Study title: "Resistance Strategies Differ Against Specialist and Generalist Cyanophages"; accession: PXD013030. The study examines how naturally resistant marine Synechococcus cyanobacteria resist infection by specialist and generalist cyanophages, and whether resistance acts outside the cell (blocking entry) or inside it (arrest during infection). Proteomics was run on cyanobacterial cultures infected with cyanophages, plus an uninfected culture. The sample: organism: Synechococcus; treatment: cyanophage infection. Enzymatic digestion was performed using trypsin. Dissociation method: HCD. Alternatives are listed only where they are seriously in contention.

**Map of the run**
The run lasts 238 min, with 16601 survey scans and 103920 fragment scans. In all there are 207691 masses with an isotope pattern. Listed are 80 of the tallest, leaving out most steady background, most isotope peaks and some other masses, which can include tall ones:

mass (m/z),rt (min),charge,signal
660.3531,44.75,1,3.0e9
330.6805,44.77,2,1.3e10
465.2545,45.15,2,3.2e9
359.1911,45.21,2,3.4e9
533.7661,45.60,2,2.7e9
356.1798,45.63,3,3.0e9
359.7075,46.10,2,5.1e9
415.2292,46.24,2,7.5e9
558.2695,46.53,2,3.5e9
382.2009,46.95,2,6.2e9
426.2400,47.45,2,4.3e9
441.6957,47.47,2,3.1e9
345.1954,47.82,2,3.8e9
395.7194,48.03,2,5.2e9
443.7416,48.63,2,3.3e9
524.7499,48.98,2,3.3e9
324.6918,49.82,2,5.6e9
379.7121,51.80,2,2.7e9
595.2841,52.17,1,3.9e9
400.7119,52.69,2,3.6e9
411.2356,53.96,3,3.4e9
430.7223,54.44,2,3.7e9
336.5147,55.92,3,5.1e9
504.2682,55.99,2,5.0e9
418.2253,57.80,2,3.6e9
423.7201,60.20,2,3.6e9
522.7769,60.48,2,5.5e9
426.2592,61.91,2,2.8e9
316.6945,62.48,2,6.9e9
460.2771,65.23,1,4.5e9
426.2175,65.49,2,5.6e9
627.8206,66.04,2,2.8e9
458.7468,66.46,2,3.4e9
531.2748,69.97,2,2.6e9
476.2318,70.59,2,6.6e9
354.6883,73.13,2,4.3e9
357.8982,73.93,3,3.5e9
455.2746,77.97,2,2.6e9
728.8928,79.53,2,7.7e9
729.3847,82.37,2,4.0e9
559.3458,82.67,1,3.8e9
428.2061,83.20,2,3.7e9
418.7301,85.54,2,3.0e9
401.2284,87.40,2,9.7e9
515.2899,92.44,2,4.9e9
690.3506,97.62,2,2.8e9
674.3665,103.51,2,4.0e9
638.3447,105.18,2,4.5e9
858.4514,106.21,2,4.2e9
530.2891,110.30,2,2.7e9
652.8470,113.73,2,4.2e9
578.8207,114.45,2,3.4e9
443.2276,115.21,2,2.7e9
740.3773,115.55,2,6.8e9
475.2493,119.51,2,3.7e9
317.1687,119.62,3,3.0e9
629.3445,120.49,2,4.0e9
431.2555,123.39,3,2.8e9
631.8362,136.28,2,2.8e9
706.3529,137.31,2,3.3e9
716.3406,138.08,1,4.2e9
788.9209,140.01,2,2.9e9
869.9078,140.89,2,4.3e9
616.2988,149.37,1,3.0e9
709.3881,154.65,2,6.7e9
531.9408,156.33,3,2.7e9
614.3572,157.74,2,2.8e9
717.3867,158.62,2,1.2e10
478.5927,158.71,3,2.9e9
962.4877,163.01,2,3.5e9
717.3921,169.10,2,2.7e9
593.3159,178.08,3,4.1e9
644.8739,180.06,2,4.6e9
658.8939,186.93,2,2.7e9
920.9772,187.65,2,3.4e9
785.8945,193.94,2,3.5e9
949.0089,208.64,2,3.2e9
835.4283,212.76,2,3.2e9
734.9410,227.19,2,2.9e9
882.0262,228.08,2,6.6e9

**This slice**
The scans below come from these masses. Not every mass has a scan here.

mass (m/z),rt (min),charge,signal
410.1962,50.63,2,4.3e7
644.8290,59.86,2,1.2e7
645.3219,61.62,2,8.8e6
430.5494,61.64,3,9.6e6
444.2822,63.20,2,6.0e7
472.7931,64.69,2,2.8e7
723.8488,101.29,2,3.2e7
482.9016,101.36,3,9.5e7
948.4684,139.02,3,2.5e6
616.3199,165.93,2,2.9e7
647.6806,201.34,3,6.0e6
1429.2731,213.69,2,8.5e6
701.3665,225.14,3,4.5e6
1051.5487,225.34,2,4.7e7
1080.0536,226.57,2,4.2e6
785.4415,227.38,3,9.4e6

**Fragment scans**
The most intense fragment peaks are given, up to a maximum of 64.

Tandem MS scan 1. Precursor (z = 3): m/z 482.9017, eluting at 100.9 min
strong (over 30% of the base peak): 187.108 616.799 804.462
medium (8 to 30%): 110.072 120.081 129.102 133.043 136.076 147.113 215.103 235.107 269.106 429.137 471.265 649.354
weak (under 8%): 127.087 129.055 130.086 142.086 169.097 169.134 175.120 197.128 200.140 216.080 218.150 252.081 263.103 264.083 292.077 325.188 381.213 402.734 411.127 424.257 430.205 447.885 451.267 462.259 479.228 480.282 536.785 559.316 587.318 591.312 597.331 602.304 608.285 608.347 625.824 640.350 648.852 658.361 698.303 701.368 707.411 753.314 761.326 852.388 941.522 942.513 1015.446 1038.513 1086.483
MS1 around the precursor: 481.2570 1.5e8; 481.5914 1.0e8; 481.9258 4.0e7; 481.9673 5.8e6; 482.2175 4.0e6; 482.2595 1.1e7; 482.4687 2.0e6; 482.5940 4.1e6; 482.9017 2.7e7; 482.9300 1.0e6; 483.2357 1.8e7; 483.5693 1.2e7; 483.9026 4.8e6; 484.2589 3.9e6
Candidate: DVC[Carbamidomethyl]MHPVQVYAK
Confidence in the match: 0.99
Also possible: nothing close
Peak annotations:
110.072	Imm-H
129.102	y1-H2O
130.086	y1-NH3
133.043	Imm-C(cam)
136.076	Imm-Y
147.113	y1
169.134	internal-PV-CO
187.108	a2
197.128	internal-PV
200.140	y2-H2O
215.103	b2
218.150	y2
235.107	internal-YA
264.083	internal-C[Carbamidomethyl]M-CO
269.106	internal-MH
292.077	internal-C[Carbamidomethyl]M
325.188	internal-PVQ
381.213	y3
402.734	y7++
424.257	internal-PVQV
429.137	internal-C[Carbamidomethyl]MH
471.265	y8++
480.282	y4
536.785	y9++
587.318	internal-PVQVY
591.312	y5-NH3
608.285	y10-NH3++
608.347	y5
616.799	y10++
658.361	internal-PVQVYA
707.411	y6
804.462	y7
941.522	y8

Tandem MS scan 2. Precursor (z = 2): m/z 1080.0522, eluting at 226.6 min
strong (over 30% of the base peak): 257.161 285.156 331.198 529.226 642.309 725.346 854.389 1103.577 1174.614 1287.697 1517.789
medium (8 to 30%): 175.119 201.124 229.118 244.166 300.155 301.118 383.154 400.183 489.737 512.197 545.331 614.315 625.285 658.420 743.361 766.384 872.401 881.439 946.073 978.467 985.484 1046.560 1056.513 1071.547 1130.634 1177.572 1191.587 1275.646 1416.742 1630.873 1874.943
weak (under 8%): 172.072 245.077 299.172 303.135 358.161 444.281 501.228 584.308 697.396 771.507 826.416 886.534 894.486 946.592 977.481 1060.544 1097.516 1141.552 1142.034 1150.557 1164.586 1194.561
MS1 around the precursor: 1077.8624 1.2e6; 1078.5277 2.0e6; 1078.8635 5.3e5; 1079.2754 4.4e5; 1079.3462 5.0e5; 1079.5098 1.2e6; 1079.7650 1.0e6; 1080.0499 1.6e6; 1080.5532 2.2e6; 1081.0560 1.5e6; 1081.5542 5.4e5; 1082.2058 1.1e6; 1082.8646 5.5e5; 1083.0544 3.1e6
Candidate: [Carbamidomethyl]-NLDEITELAGC[Carbamidomethyl]DLLTISPK
Confidence in the match: 0.80
Also possible: something else 0.20
Peak annotations:
172.072	b1
201.124	internal-IS
229.118	internal-LD
244.166	y2
245.077	internal-DE
257.161	a2
285.156	b2
331.198	y3
358.161	internal-LDE
383.154	b3-NH3
400.183	b3
444.281	y4
501.228	a4
512.197	b4-NH3
529.226	b4
545.331	y5
614.315	a5
625.285	b5-NH3
642.309	b5
658.420	y6
725.346	b6-H2O
743.361	b6
854.389	b7-H2O
872.401	b7
985.484	b8
1046.560	y9
1056.513	b9
1103.577	y10
1174.614	y11
1287.697	y12
1416.742	y13
1517.789	y14
1630.873	y15
1874.943	y17

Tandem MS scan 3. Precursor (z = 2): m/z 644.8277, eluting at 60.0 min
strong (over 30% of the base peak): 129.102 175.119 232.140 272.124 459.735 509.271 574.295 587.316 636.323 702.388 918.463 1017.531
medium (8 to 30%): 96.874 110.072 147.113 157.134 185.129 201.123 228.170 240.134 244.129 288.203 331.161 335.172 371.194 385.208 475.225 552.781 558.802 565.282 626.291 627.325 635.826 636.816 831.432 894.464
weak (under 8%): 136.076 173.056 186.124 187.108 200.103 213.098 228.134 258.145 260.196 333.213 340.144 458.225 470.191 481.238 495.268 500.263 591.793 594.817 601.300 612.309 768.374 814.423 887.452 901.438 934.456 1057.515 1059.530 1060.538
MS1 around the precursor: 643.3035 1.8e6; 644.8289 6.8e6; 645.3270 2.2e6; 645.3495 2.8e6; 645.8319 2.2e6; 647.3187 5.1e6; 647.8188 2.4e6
Candidate: DGVVSEKVNEGR
Confidence in the match: 0.99
Also possible: nothing close
Peak annotations:
173.056	b2
175.119	y1
187.108	internal-VS
228.170	internal-KV
232.140	y2
240.134	internal-EK-H2O
244.129	a3
258.145	internal-EK
272.124	b3
371.194	b4
458.225	b5
459.735	y8++
475.225	y4
500.263	y9-H2O++
509.271	y9++
558.802	y10++
574.295	y5
587.316	y11++
635.826	precursor-H2O++
636.323	precursor-H2O++ isotope
702.388	y6
814.423	b8
831.432	y7
901.438	y8-NH3
918.463	y8
1017.531	y9
1057.515	b10

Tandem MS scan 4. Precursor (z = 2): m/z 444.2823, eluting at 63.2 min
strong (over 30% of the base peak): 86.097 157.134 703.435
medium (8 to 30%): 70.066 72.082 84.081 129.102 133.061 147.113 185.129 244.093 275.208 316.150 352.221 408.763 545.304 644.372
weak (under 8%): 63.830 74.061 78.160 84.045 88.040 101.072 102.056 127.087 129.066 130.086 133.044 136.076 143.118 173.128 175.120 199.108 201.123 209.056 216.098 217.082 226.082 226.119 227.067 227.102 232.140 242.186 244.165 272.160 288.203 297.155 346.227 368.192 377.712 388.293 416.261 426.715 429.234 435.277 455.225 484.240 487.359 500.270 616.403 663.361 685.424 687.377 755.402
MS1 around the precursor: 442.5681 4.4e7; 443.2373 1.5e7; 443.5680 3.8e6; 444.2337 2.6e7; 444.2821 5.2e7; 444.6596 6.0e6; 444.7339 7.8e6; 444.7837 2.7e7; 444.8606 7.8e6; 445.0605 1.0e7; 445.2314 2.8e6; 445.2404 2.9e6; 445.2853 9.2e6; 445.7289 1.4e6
Candidate: AISEVLKK
Confidence in the match: 0.99
Also possible: nothing close
Peak annotations:
72.082	Imm-V
84.045	Imm-E-H2O
84.081	Imm-K-NH3
86.097	Imm-L/I
102.056	Imm-E
129.102	y1-H2O
130.086	y1-NH3
147.113	y1
157.134	a2
173.128	internal-IS-CO
185.129	b2
201.123	internal-IS
217.082	internal-SE
242.186	internal-LK
244.165	a3
272.160	b3
275.208	y2
316.150	internal-SEV
352.221	y6++
388.293	y3
408.763	y7++
429.234	internal-ISEV
435.277	precursor-H2O++
487.359	y4
500.270	b5
616.403	y5
685.424	y6-H2O
703.435	y6

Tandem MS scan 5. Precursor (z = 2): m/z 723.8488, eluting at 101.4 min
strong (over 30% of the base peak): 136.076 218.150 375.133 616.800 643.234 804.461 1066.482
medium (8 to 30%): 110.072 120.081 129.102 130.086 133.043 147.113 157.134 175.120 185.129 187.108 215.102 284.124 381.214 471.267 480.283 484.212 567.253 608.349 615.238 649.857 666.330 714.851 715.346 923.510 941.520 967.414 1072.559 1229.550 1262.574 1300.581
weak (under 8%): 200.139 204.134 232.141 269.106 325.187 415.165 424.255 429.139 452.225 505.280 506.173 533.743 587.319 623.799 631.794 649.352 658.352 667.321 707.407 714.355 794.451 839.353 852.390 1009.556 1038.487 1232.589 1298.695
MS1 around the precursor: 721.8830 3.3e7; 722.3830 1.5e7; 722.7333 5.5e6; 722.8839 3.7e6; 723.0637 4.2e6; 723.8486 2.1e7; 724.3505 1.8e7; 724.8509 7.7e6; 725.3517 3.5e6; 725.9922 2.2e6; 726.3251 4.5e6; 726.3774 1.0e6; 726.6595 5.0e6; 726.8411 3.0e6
Same neutral mass as scan 1, in a different charge state. Recurring here: scan 1's y2, y3, y4, y6, y7, y8, y8++ and y10++.
Candidate: DVC[Carbamidomethyl]MHPVQVYAK
Confidence in the match: 0.99
Also possible: nothing close
Peak annotations:
110.072	Imm-H
129.102	y1-H2O
130.086	y1-NH3
133.043	Imm-C(cam)
136.076	Imm-Y
147.113	y1
187.108	a2
200.139	y2-H2O
215.102	b2
218.150	y2
269.106	internal-MH
325.187	internal-PVQ
375.133	b3
381.214	y3
424.255	internal-PVQV
429.139	internal-C[Carbamidomethyl]MH
471.267	y8++
480.283	y4
484.212	b8++
506.173	b4
533.743	b9++
587.319	internal-PVQVY
615.238	a5
616.800	y10++
643.234	b5
658.352	internal-PVQVYA
666.330	y11++
707.407	y6
714.851	precursor-H2O++
804.461	y7
839.353	b7
941.520	y8
967.414	b8
1038.487	a9
1066.482	b9
1072.559	y9
1229.550	b10
1232.589	y10
1300.581	b11

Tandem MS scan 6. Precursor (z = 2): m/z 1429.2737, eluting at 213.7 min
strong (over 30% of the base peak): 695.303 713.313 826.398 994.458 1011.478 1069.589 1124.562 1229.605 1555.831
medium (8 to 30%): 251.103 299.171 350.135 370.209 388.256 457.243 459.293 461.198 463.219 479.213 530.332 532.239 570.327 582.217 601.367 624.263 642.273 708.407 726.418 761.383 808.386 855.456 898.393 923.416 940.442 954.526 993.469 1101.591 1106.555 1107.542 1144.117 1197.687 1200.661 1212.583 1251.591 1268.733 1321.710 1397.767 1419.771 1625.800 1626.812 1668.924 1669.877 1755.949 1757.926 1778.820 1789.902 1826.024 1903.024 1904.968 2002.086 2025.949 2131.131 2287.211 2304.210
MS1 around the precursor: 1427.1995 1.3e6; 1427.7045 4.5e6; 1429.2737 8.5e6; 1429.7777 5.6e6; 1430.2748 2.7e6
Candidate: TLGGQIGVEVFSLGTEAKPEEIAAAGLAK picked at isotope +1
Confidence in the match: 0.99
Also possible: nothing close
Peak annotations:
299.171	internal-GQI
388.256	y4
457.243	b5
459.293	y5
463.219	internal-EVFS
530.332	y6
570.327	b6
601.367	y7
708.407	b8-H2O
726.418	b8
855.456	b9
954.526	b10
1069.589	y11
1101.591	b11
1144.117	y23++
1197.687	y12
1200.661	y24++
1268.733	y13
1321.710	y27++
1397.767	y14
1419.771	precursor-H2O++
1555.831	y16
1668.924	y17
1755.949	y18
1903.024	y19
2002.086	y20
2131.131	y21
2287.211	y23

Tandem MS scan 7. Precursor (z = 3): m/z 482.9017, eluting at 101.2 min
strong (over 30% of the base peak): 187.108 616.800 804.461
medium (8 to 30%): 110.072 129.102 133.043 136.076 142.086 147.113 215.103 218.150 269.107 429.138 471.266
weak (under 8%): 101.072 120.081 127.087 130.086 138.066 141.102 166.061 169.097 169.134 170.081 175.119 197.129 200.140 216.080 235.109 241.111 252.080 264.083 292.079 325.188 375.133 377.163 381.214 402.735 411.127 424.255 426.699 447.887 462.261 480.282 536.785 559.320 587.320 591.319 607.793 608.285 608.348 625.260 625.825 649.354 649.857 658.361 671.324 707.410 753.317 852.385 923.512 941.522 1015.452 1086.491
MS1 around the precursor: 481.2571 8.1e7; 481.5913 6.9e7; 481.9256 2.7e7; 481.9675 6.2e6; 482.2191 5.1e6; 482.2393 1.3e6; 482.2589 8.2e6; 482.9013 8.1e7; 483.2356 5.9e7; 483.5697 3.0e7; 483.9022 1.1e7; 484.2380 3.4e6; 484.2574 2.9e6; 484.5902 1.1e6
Same precursor as scan 1 and at about the same time. The peaks in common include scan 1's y4, y6, y7, y7++, y8, y8++, y9++ and y10++.
Candidate: DVC[Carbamidomethyl]MHPVQVYAK
Confidence in the match: 0.99
Also possible: nothing close
Peak annotations:
101.072	Imm-Q
110.072	Imm-H
129.102	y1-H2O
130.086	y1-NH3
133.043	Imm-C(cam)
136.076	Imm-Y
147.113	y1
169.134	internal-PV-CO
187.108	a2
197.129	internal-PV
200.140	y2-H2O
215.103	b2
218.150	y2
235.109	internal-YA
241.111	internal-MH-CO
264.083	internal-C[Carbamidomethyl]M-CO
269.107	internal-MH
292.079	internal-C[Carbamidomethyl]M
325.188	internal-PVQ
375.133	b3
381.214	y3
402.735	y7++
424.255	internal-PVQV
429.138	internal-C[Carbamidomethyl]MH
471.266	y8++
480.282	y4
536.785	y9++
587.320	internal-PVQVY
591.319	y5-NH3
608.285	y10-NH3++
616.800	y10++
658.361	internal-PVQVYA
707.410	y6
804.461	y7
941.522	y8

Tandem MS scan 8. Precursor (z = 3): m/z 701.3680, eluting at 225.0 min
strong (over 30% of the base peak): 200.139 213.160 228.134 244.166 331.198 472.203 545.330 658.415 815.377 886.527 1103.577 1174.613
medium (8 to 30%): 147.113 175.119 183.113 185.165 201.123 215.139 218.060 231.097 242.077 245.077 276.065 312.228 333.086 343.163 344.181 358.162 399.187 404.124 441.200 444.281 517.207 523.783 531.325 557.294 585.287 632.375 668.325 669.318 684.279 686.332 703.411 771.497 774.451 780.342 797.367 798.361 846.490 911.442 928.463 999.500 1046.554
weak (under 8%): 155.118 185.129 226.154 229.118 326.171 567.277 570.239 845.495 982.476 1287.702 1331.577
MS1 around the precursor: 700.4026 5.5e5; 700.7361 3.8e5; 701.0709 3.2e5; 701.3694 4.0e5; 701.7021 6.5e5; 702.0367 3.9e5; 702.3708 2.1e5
Candidate: NLDEITELAGC[Carbamidomethyl]DLLTISPK
Confidence in the match: 0.90
Also possible: nothing close
Peak annotations:
147.113	y1
183.113	internal-IS-H2O
185.129	internal-LA
200.139	a2
201.123	internal-IS
215.139	internal-IT
218.060	internal-GC[Carbamidomethyl]
226.154	y2-H2O
228.134	b2
229.118	internal-LD
231.097	internal-TE
244.166	y2
245.077	internal-DE
276.065	internal-C[Carbamidomethyl]D
326.171	internal-EIT-H2O
331.198	y3
333.086	internal-GC[Carbamidomethyl]D
343.163	b3
344.181	internal-EIT
358.162	internal-LDE
404.124	internal-AGC[Carbamidomethyl]D
444.281	y4
472.203	b4
523.783	y9++
545.330	y5
557.294	a5
567.277	b5-H2O
585.287	b5
658.415	y6
668.325	b6-H2O
686.332	b6
771.497	y7
797.367	b7-H2O
815.377	b7
886.527	y8
911.442	b8-NH3
928.463	b8
982.476	b9-NH3
999.500	b9
1046.554	y9
1103.577	y10
1174.613	y11
1287.702	y12
1331.577	b12

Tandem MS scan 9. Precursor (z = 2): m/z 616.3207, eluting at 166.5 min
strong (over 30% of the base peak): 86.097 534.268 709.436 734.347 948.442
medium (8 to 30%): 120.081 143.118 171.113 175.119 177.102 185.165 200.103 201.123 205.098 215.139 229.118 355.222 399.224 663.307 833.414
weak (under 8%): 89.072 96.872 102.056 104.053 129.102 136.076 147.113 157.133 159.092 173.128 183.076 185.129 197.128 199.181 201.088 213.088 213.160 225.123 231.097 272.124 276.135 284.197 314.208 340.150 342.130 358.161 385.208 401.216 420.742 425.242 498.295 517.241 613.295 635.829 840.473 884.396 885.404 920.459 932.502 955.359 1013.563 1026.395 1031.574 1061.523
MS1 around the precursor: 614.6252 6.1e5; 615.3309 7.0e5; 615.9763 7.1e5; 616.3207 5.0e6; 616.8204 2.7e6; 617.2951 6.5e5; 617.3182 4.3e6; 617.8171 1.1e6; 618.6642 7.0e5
Candidate: GLIDVAEPFDR
Confidence in the match: 0.99
Also possible: nothing close
Peak annotations:
86.097	Imm-L/I
102.056	Imm-E
120.081	Imm-F
143.118	a2
171.113	b2
175.119	y1
183.076	internal-AE-H2O
201.088	internal-AE
201.123	internal-ID-CO
229.118	internal-ID
284.197	b3
399.224	b4
498.295	b5
517.241	y4-NH3
534.268	y4
663.307	y5
734.347	y6
833.414	y7
948.442	y8
1061.523	y9

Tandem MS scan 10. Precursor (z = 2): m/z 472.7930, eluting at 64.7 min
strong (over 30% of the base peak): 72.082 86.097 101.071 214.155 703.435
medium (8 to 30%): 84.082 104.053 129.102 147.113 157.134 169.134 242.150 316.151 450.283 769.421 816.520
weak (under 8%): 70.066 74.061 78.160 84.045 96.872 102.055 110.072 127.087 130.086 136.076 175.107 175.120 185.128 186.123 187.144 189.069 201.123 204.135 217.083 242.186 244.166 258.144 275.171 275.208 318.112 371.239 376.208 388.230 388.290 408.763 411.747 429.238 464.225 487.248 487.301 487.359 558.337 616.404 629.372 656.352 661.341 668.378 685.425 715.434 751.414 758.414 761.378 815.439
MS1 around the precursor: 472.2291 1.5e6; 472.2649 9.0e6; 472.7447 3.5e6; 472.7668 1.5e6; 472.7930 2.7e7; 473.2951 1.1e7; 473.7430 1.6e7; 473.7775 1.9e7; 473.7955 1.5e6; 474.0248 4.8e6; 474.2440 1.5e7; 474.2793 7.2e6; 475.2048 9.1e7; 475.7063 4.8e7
Relative to scan 4, this peptide measures about 57.02 Da heavier. Shared peaks include scan 4's y1, y2, y3, y4, y5, y6 and y7++. Shifted by that mass: scan 4's b2 to 242.150.
Candidate: [Carbamidomethyl]-AISEVLKK
Confidence in the match: 0.80
Also possible: something else 0.20
Peak annotations:
72.082	Imm-V
84.045	Imm-E-H2O
84.082	Imm-K-NH3
86.097	Imm-L/I
101.071	a1
102.055	Imm-E
129.102	y1-H2O
130.086	y1-NH3
147.113	y1
201.123	internal-IS
214.155	a2
217.083	internal-SE
242.150	b2
242.186	internal-LK
275.208	y2
316.151	internal-SEV
388.290	y3
408.763	y7++
429.238	internal-ISEV
487.359	y4
616.404	y5
685.425	y6-H2O
703.435	y6
816.520	y7

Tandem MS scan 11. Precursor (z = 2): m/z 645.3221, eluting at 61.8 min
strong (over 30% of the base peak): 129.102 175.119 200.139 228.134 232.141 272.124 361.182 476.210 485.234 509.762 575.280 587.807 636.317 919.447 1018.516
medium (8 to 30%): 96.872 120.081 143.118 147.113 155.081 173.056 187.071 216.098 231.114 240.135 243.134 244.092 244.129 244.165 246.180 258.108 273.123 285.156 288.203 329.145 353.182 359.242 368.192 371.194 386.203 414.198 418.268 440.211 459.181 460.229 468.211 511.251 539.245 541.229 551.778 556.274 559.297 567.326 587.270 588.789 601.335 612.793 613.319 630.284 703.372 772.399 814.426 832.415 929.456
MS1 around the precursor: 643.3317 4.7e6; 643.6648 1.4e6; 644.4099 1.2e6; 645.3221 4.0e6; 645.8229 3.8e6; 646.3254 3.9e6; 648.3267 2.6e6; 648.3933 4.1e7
Against scan 3, the neutral mass is about 0.99 Da heavier. The peaks in common include that scan's b2, b3, b4, b8, y1 and y2. Shifted by that mass: that scan's y4 to 476.210, y5 to 575.280, y6 to 703.372, y7 to 832.415, y8 to 919.447.
Candidate: DGVVSEKVN[Deamidated]EGR
Confidence in the match: 0.99
Also possible: nothing close
Peak annotations:
173.056	b2
175.119	y1
187.071	internal-EG
232.141	y2
244.129	a3
272.124	b3
353.182	b4-H2O
361.182	y3
371.194	b4
440.211	b5-H2O
459.181	y4-NH3
460.229	y8++
476.210	y4
509.762	y9++
559.297	y10++
575.280	y5
587.270	b6
587.807	y11++
636.317	precursor-H2O++
703.372	y6
814.426	b8
832.415	y7
919.447	y8
929.456	b9
1018.516	y9

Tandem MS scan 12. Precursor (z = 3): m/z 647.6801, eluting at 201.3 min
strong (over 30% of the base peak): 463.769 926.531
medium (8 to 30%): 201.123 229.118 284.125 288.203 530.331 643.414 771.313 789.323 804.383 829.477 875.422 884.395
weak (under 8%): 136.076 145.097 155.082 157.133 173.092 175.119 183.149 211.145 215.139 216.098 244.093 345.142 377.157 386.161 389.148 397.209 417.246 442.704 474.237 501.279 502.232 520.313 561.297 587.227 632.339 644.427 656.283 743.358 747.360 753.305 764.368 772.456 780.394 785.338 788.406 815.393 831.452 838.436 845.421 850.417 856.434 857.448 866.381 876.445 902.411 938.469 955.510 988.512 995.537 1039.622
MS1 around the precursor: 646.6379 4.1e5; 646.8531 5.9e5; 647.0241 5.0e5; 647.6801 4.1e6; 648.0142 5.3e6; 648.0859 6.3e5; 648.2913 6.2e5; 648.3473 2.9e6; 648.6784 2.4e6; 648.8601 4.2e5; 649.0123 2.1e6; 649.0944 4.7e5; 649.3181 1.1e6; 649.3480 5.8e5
Candidate: VEDAGDTTLLPGELIELR
Confidence in the match: 0.99
Also possible: nothing close
Peak annotations:
155.082	internal-PG
175.119	y1
183.149	internal-LP-CO
201.123	a2
211.145	internal-LP
215.139	internal-TL
229.118	b2
244.093	internal-DAG
284.125	internal-PGE
288.203	y2
345.142	internal-AGDT
397.209	internal-LPGE
417.246	y3
463.769	y8++
520.313	y9++
530.331	y4
587.227	b6
643.414	y5
771.313	b8-H2O
772.456	y6
789.323	b8
829.477	y7
884.395	b9-H2O
902.411	b9
926.531	y8
1039.622	y9

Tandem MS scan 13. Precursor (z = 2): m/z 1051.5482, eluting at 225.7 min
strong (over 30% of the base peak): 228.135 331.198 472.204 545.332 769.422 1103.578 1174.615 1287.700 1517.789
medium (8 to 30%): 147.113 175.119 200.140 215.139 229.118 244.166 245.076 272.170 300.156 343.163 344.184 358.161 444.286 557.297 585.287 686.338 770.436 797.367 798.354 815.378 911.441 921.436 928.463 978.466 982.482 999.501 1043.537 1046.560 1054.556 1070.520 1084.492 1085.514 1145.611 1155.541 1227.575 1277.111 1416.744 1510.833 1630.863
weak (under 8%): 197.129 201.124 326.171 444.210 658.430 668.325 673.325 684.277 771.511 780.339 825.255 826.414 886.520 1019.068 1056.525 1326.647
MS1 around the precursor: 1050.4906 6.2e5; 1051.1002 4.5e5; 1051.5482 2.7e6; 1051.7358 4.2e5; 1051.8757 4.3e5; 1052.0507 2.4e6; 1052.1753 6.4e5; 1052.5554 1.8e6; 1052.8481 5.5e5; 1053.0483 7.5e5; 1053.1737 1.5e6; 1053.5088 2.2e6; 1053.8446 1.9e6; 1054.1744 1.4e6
The same neutral mass as scan 8, in a different charge state. The peaks in common include scan 8's y3, y4, y5, y8, y9, y10, y11 and y12.
Candidate: NLDEITELAGC[Carbamidomethyl]DLLTISPK
Confidence in the match: 0.90
Also possible: nothing close
Peak annotations:
147.113	y1
197.129	internal-IT-H2O
200.140	a2
201.124	internal-IS
215.139	internal-IT
228.135	b2
229.118	internal-LD
244.166	y2
245.076	internal-DE
326.171	internal-EIT-H2O
331.198	y3
343.163	b3
344.184	internal-EIT
358.161	internal-LDE
444.210	a4
444.286	y4
472.204	b4
545.332	y5
557.297	a5
585.287	b5
668.325	b6-H2O
686.338	b6
797.367	b7-H2O
798.354	b7-NH3
815.378	b7
886.520	y8
911.441	b8-NH3
928.463	b8
982.482	b9-NH3
999.501	b9
1046.560	y9
1056.525	b10
1103.578	y10
1174.615	y11
1287.700	y12
1416.744	y13
1517.789	y14
1630.863	y15

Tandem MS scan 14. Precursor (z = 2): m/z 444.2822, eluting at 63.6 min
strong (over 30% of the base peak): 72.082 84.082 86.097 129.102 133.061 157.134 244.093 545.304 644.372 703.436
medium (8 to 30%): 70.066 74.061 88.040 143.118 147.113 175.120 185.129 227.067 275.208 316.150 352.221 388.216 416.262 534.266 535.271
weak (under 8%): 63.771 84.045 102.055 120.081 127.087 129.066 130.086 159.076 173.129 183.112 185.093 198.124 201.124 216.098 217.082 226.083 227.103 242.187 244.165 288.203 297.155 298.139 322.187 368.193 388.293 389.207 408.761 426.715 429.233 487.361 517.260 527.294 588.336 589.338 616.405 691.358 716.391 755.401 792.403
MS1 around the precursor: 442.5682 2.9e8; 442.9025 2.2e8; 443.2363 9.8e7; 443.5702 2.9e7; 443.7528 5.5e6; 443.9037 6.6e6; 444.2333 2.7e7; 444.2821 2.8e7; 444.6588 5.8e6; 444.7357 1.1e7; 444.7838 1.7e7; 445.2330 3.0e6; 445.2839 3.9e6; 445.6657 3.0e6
The same precursor as scan 4 and at about the same time. Recurring here: scan 4's y1, y2, y3, y4, y5, y6, y6++ and y7++.
Candidate: AISEVLKK
Confidence in the match: 0.99
Also possible: nothing close
Peak annotations:
72.082	Imm-V
84.045	Imm-E-H2O
84.082	Imm-K-NH3
86.097	Imm-L/I
102.055	Imm-E
129.102	y1-H2O
130.086	y1-NH3
147.113	y1
157.134	a2
185.129	b2
244.165	a3
275.208	y2
298.139	internal-SEV-H2O
316.150	internal-SEV
352.221	y6++
388.293	y3
408.761	y7++
429.233	internal-ISEV
487.361	y4
616.405	y5
703.436	y6

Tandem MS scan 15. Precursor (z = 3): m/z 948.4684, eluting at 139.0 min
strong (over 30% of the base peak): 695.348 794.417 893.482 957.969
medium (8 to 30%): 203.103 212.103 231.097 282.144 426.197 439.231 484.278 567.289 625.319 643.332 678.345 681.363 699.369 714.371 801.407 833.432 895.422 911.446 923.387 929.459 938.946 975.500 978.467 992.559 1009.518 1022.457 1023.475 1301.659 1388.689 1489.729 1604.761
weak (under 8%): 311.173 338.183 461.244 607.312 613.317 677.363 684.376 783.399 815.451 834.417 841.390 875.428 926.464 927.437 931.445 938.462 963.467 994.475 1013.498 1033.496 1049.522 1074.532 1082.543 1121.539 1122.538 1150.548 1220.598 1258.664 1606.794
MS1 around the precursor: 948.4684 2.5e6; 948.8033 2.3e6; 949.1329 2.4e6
Candidate: TEPTTLASQPNVDTSHAAEVVQQTYR
Confidence in the match: 0.75
Also possible: something else 0.25
Peak annotations:
203.103	a2
212.103	internal-PN
231.097	b2
311.173	internal-PNV
338.183	y2
426.197	internal-PNVD
439.231	y3
484.278	internal-PTTLA
567.289	y4
625.319	b6-H2O
643.332	b6
695.348	y5
714.371	b7
783.399	b8-H2O
794.417	y6
801.407	b8
893.482	y7
911.446	b18++
929.459	b9
957.969	y17++
1013.498	y18-NH3++
1122.538	b11-H2O
1301.659	y11
1388.689	y12
1489.729	y13
1604.761	y14

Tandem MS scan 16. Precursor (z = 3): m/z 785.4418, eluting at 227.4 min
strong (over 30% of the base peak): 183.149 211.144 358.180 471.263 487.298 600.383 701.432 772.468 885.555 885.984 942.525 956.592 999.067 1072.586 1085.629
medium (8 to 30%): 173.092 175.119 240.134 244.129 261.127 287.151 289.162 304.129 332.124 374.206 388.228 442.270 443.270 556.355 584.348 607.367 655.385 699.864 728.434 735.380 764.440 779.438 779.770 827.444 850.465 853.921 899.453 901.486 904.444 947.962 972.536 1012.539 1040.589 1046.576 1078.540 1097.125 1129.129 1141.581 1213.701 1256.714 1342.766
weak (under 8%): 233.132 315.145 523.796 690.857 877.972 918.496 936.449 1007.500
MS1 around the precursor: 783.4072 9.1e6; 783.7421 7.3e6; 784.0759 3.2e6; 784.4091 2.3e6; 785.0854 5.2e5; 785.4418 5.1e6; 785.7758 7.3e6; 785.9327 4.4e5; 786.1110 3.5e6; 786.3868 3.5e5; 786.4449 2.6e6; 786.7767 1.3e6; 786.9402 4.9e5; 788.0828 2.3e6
Candidate: PLM[Oxidation]IIAEDIEKEALATLVVNR
Confidence in the match: 0.99
Also possible: nothing close
Peak annotations:
173.092	internal-AT
175.119	y1
183.149	a2
211.144	b2
233.132	internal-LM[Oxidation]-CO
261.127	internal-LM[Oxidation]
289.162	y2
358.180	b3
388.228	y3
443.270	a4
471.263	b4
487.298	y4
556.355	a5
584.348	b5
600.383	y5
607.367	y11++
655.385	b6
690.857	b12-H2O++
699.864	b12++
701.432	y6
728.434	y13++
735.380	b13++
772.468	y7
779.438	precursor-H2O+++
779.770	precursor-NH3+++
827.444	b15++
850.465	y15++
877.972	b16++
885.555	y8
885.984	y16++
899.453	b8
942.525	y17++
956.592	y9
999.067	y18++
1012.539	b9
1040.589	y19-CH4SO++
1072.586	y19++
1085.629	y10
1097.125	y20-CH4SO++
1129.129	y20++
1141.581	b10
1342.766	y12

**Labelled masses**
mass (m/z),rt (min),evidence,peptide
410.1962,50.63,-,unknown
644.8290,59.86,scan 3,DGVVSEKVNEGR
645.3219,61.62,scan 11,DGVVSEKVN[Deamidated]EGR
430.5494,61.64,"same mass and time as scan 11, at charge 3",DGVVSEKVN[Deamidated]EGR
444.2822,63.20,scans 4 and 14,AISEVLKK
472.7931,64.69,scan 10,[Carbamidomethyl]-AISEVLKK (uncertain)
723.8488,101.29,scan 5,DVC[Carbamidomethyl]MHPVQVYAK
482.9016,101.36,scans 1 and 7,DVC[Carbamidomethyl]MHPVQVYAK
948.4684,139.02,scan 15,TEPTTLASQPNVDTSHAAEVVQQTYR (uncertain)
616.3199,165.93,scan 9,GLIDVAEPFDR
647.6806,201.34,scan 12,VEDAGDTTLLPGELIELR
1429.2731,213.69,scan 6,TLGGQIGVEVFSLGTEAKPEEIAAAGLAK picked at isotope +1
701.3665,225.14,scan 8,NLDEITELAGC[Carbamidomethyl]DLLTISPK
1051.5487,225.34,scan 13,NLDEITELAGC[Carbamidomethyl]DLLTISPK
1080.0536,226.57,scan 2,[Carbamidomethyl]-NLDEITELAGC[Carbamidomethyl]DLLTISPK (uncertain)
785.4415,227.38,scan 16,PLM[Oxidation]IIAEDIEKEALATLVVNR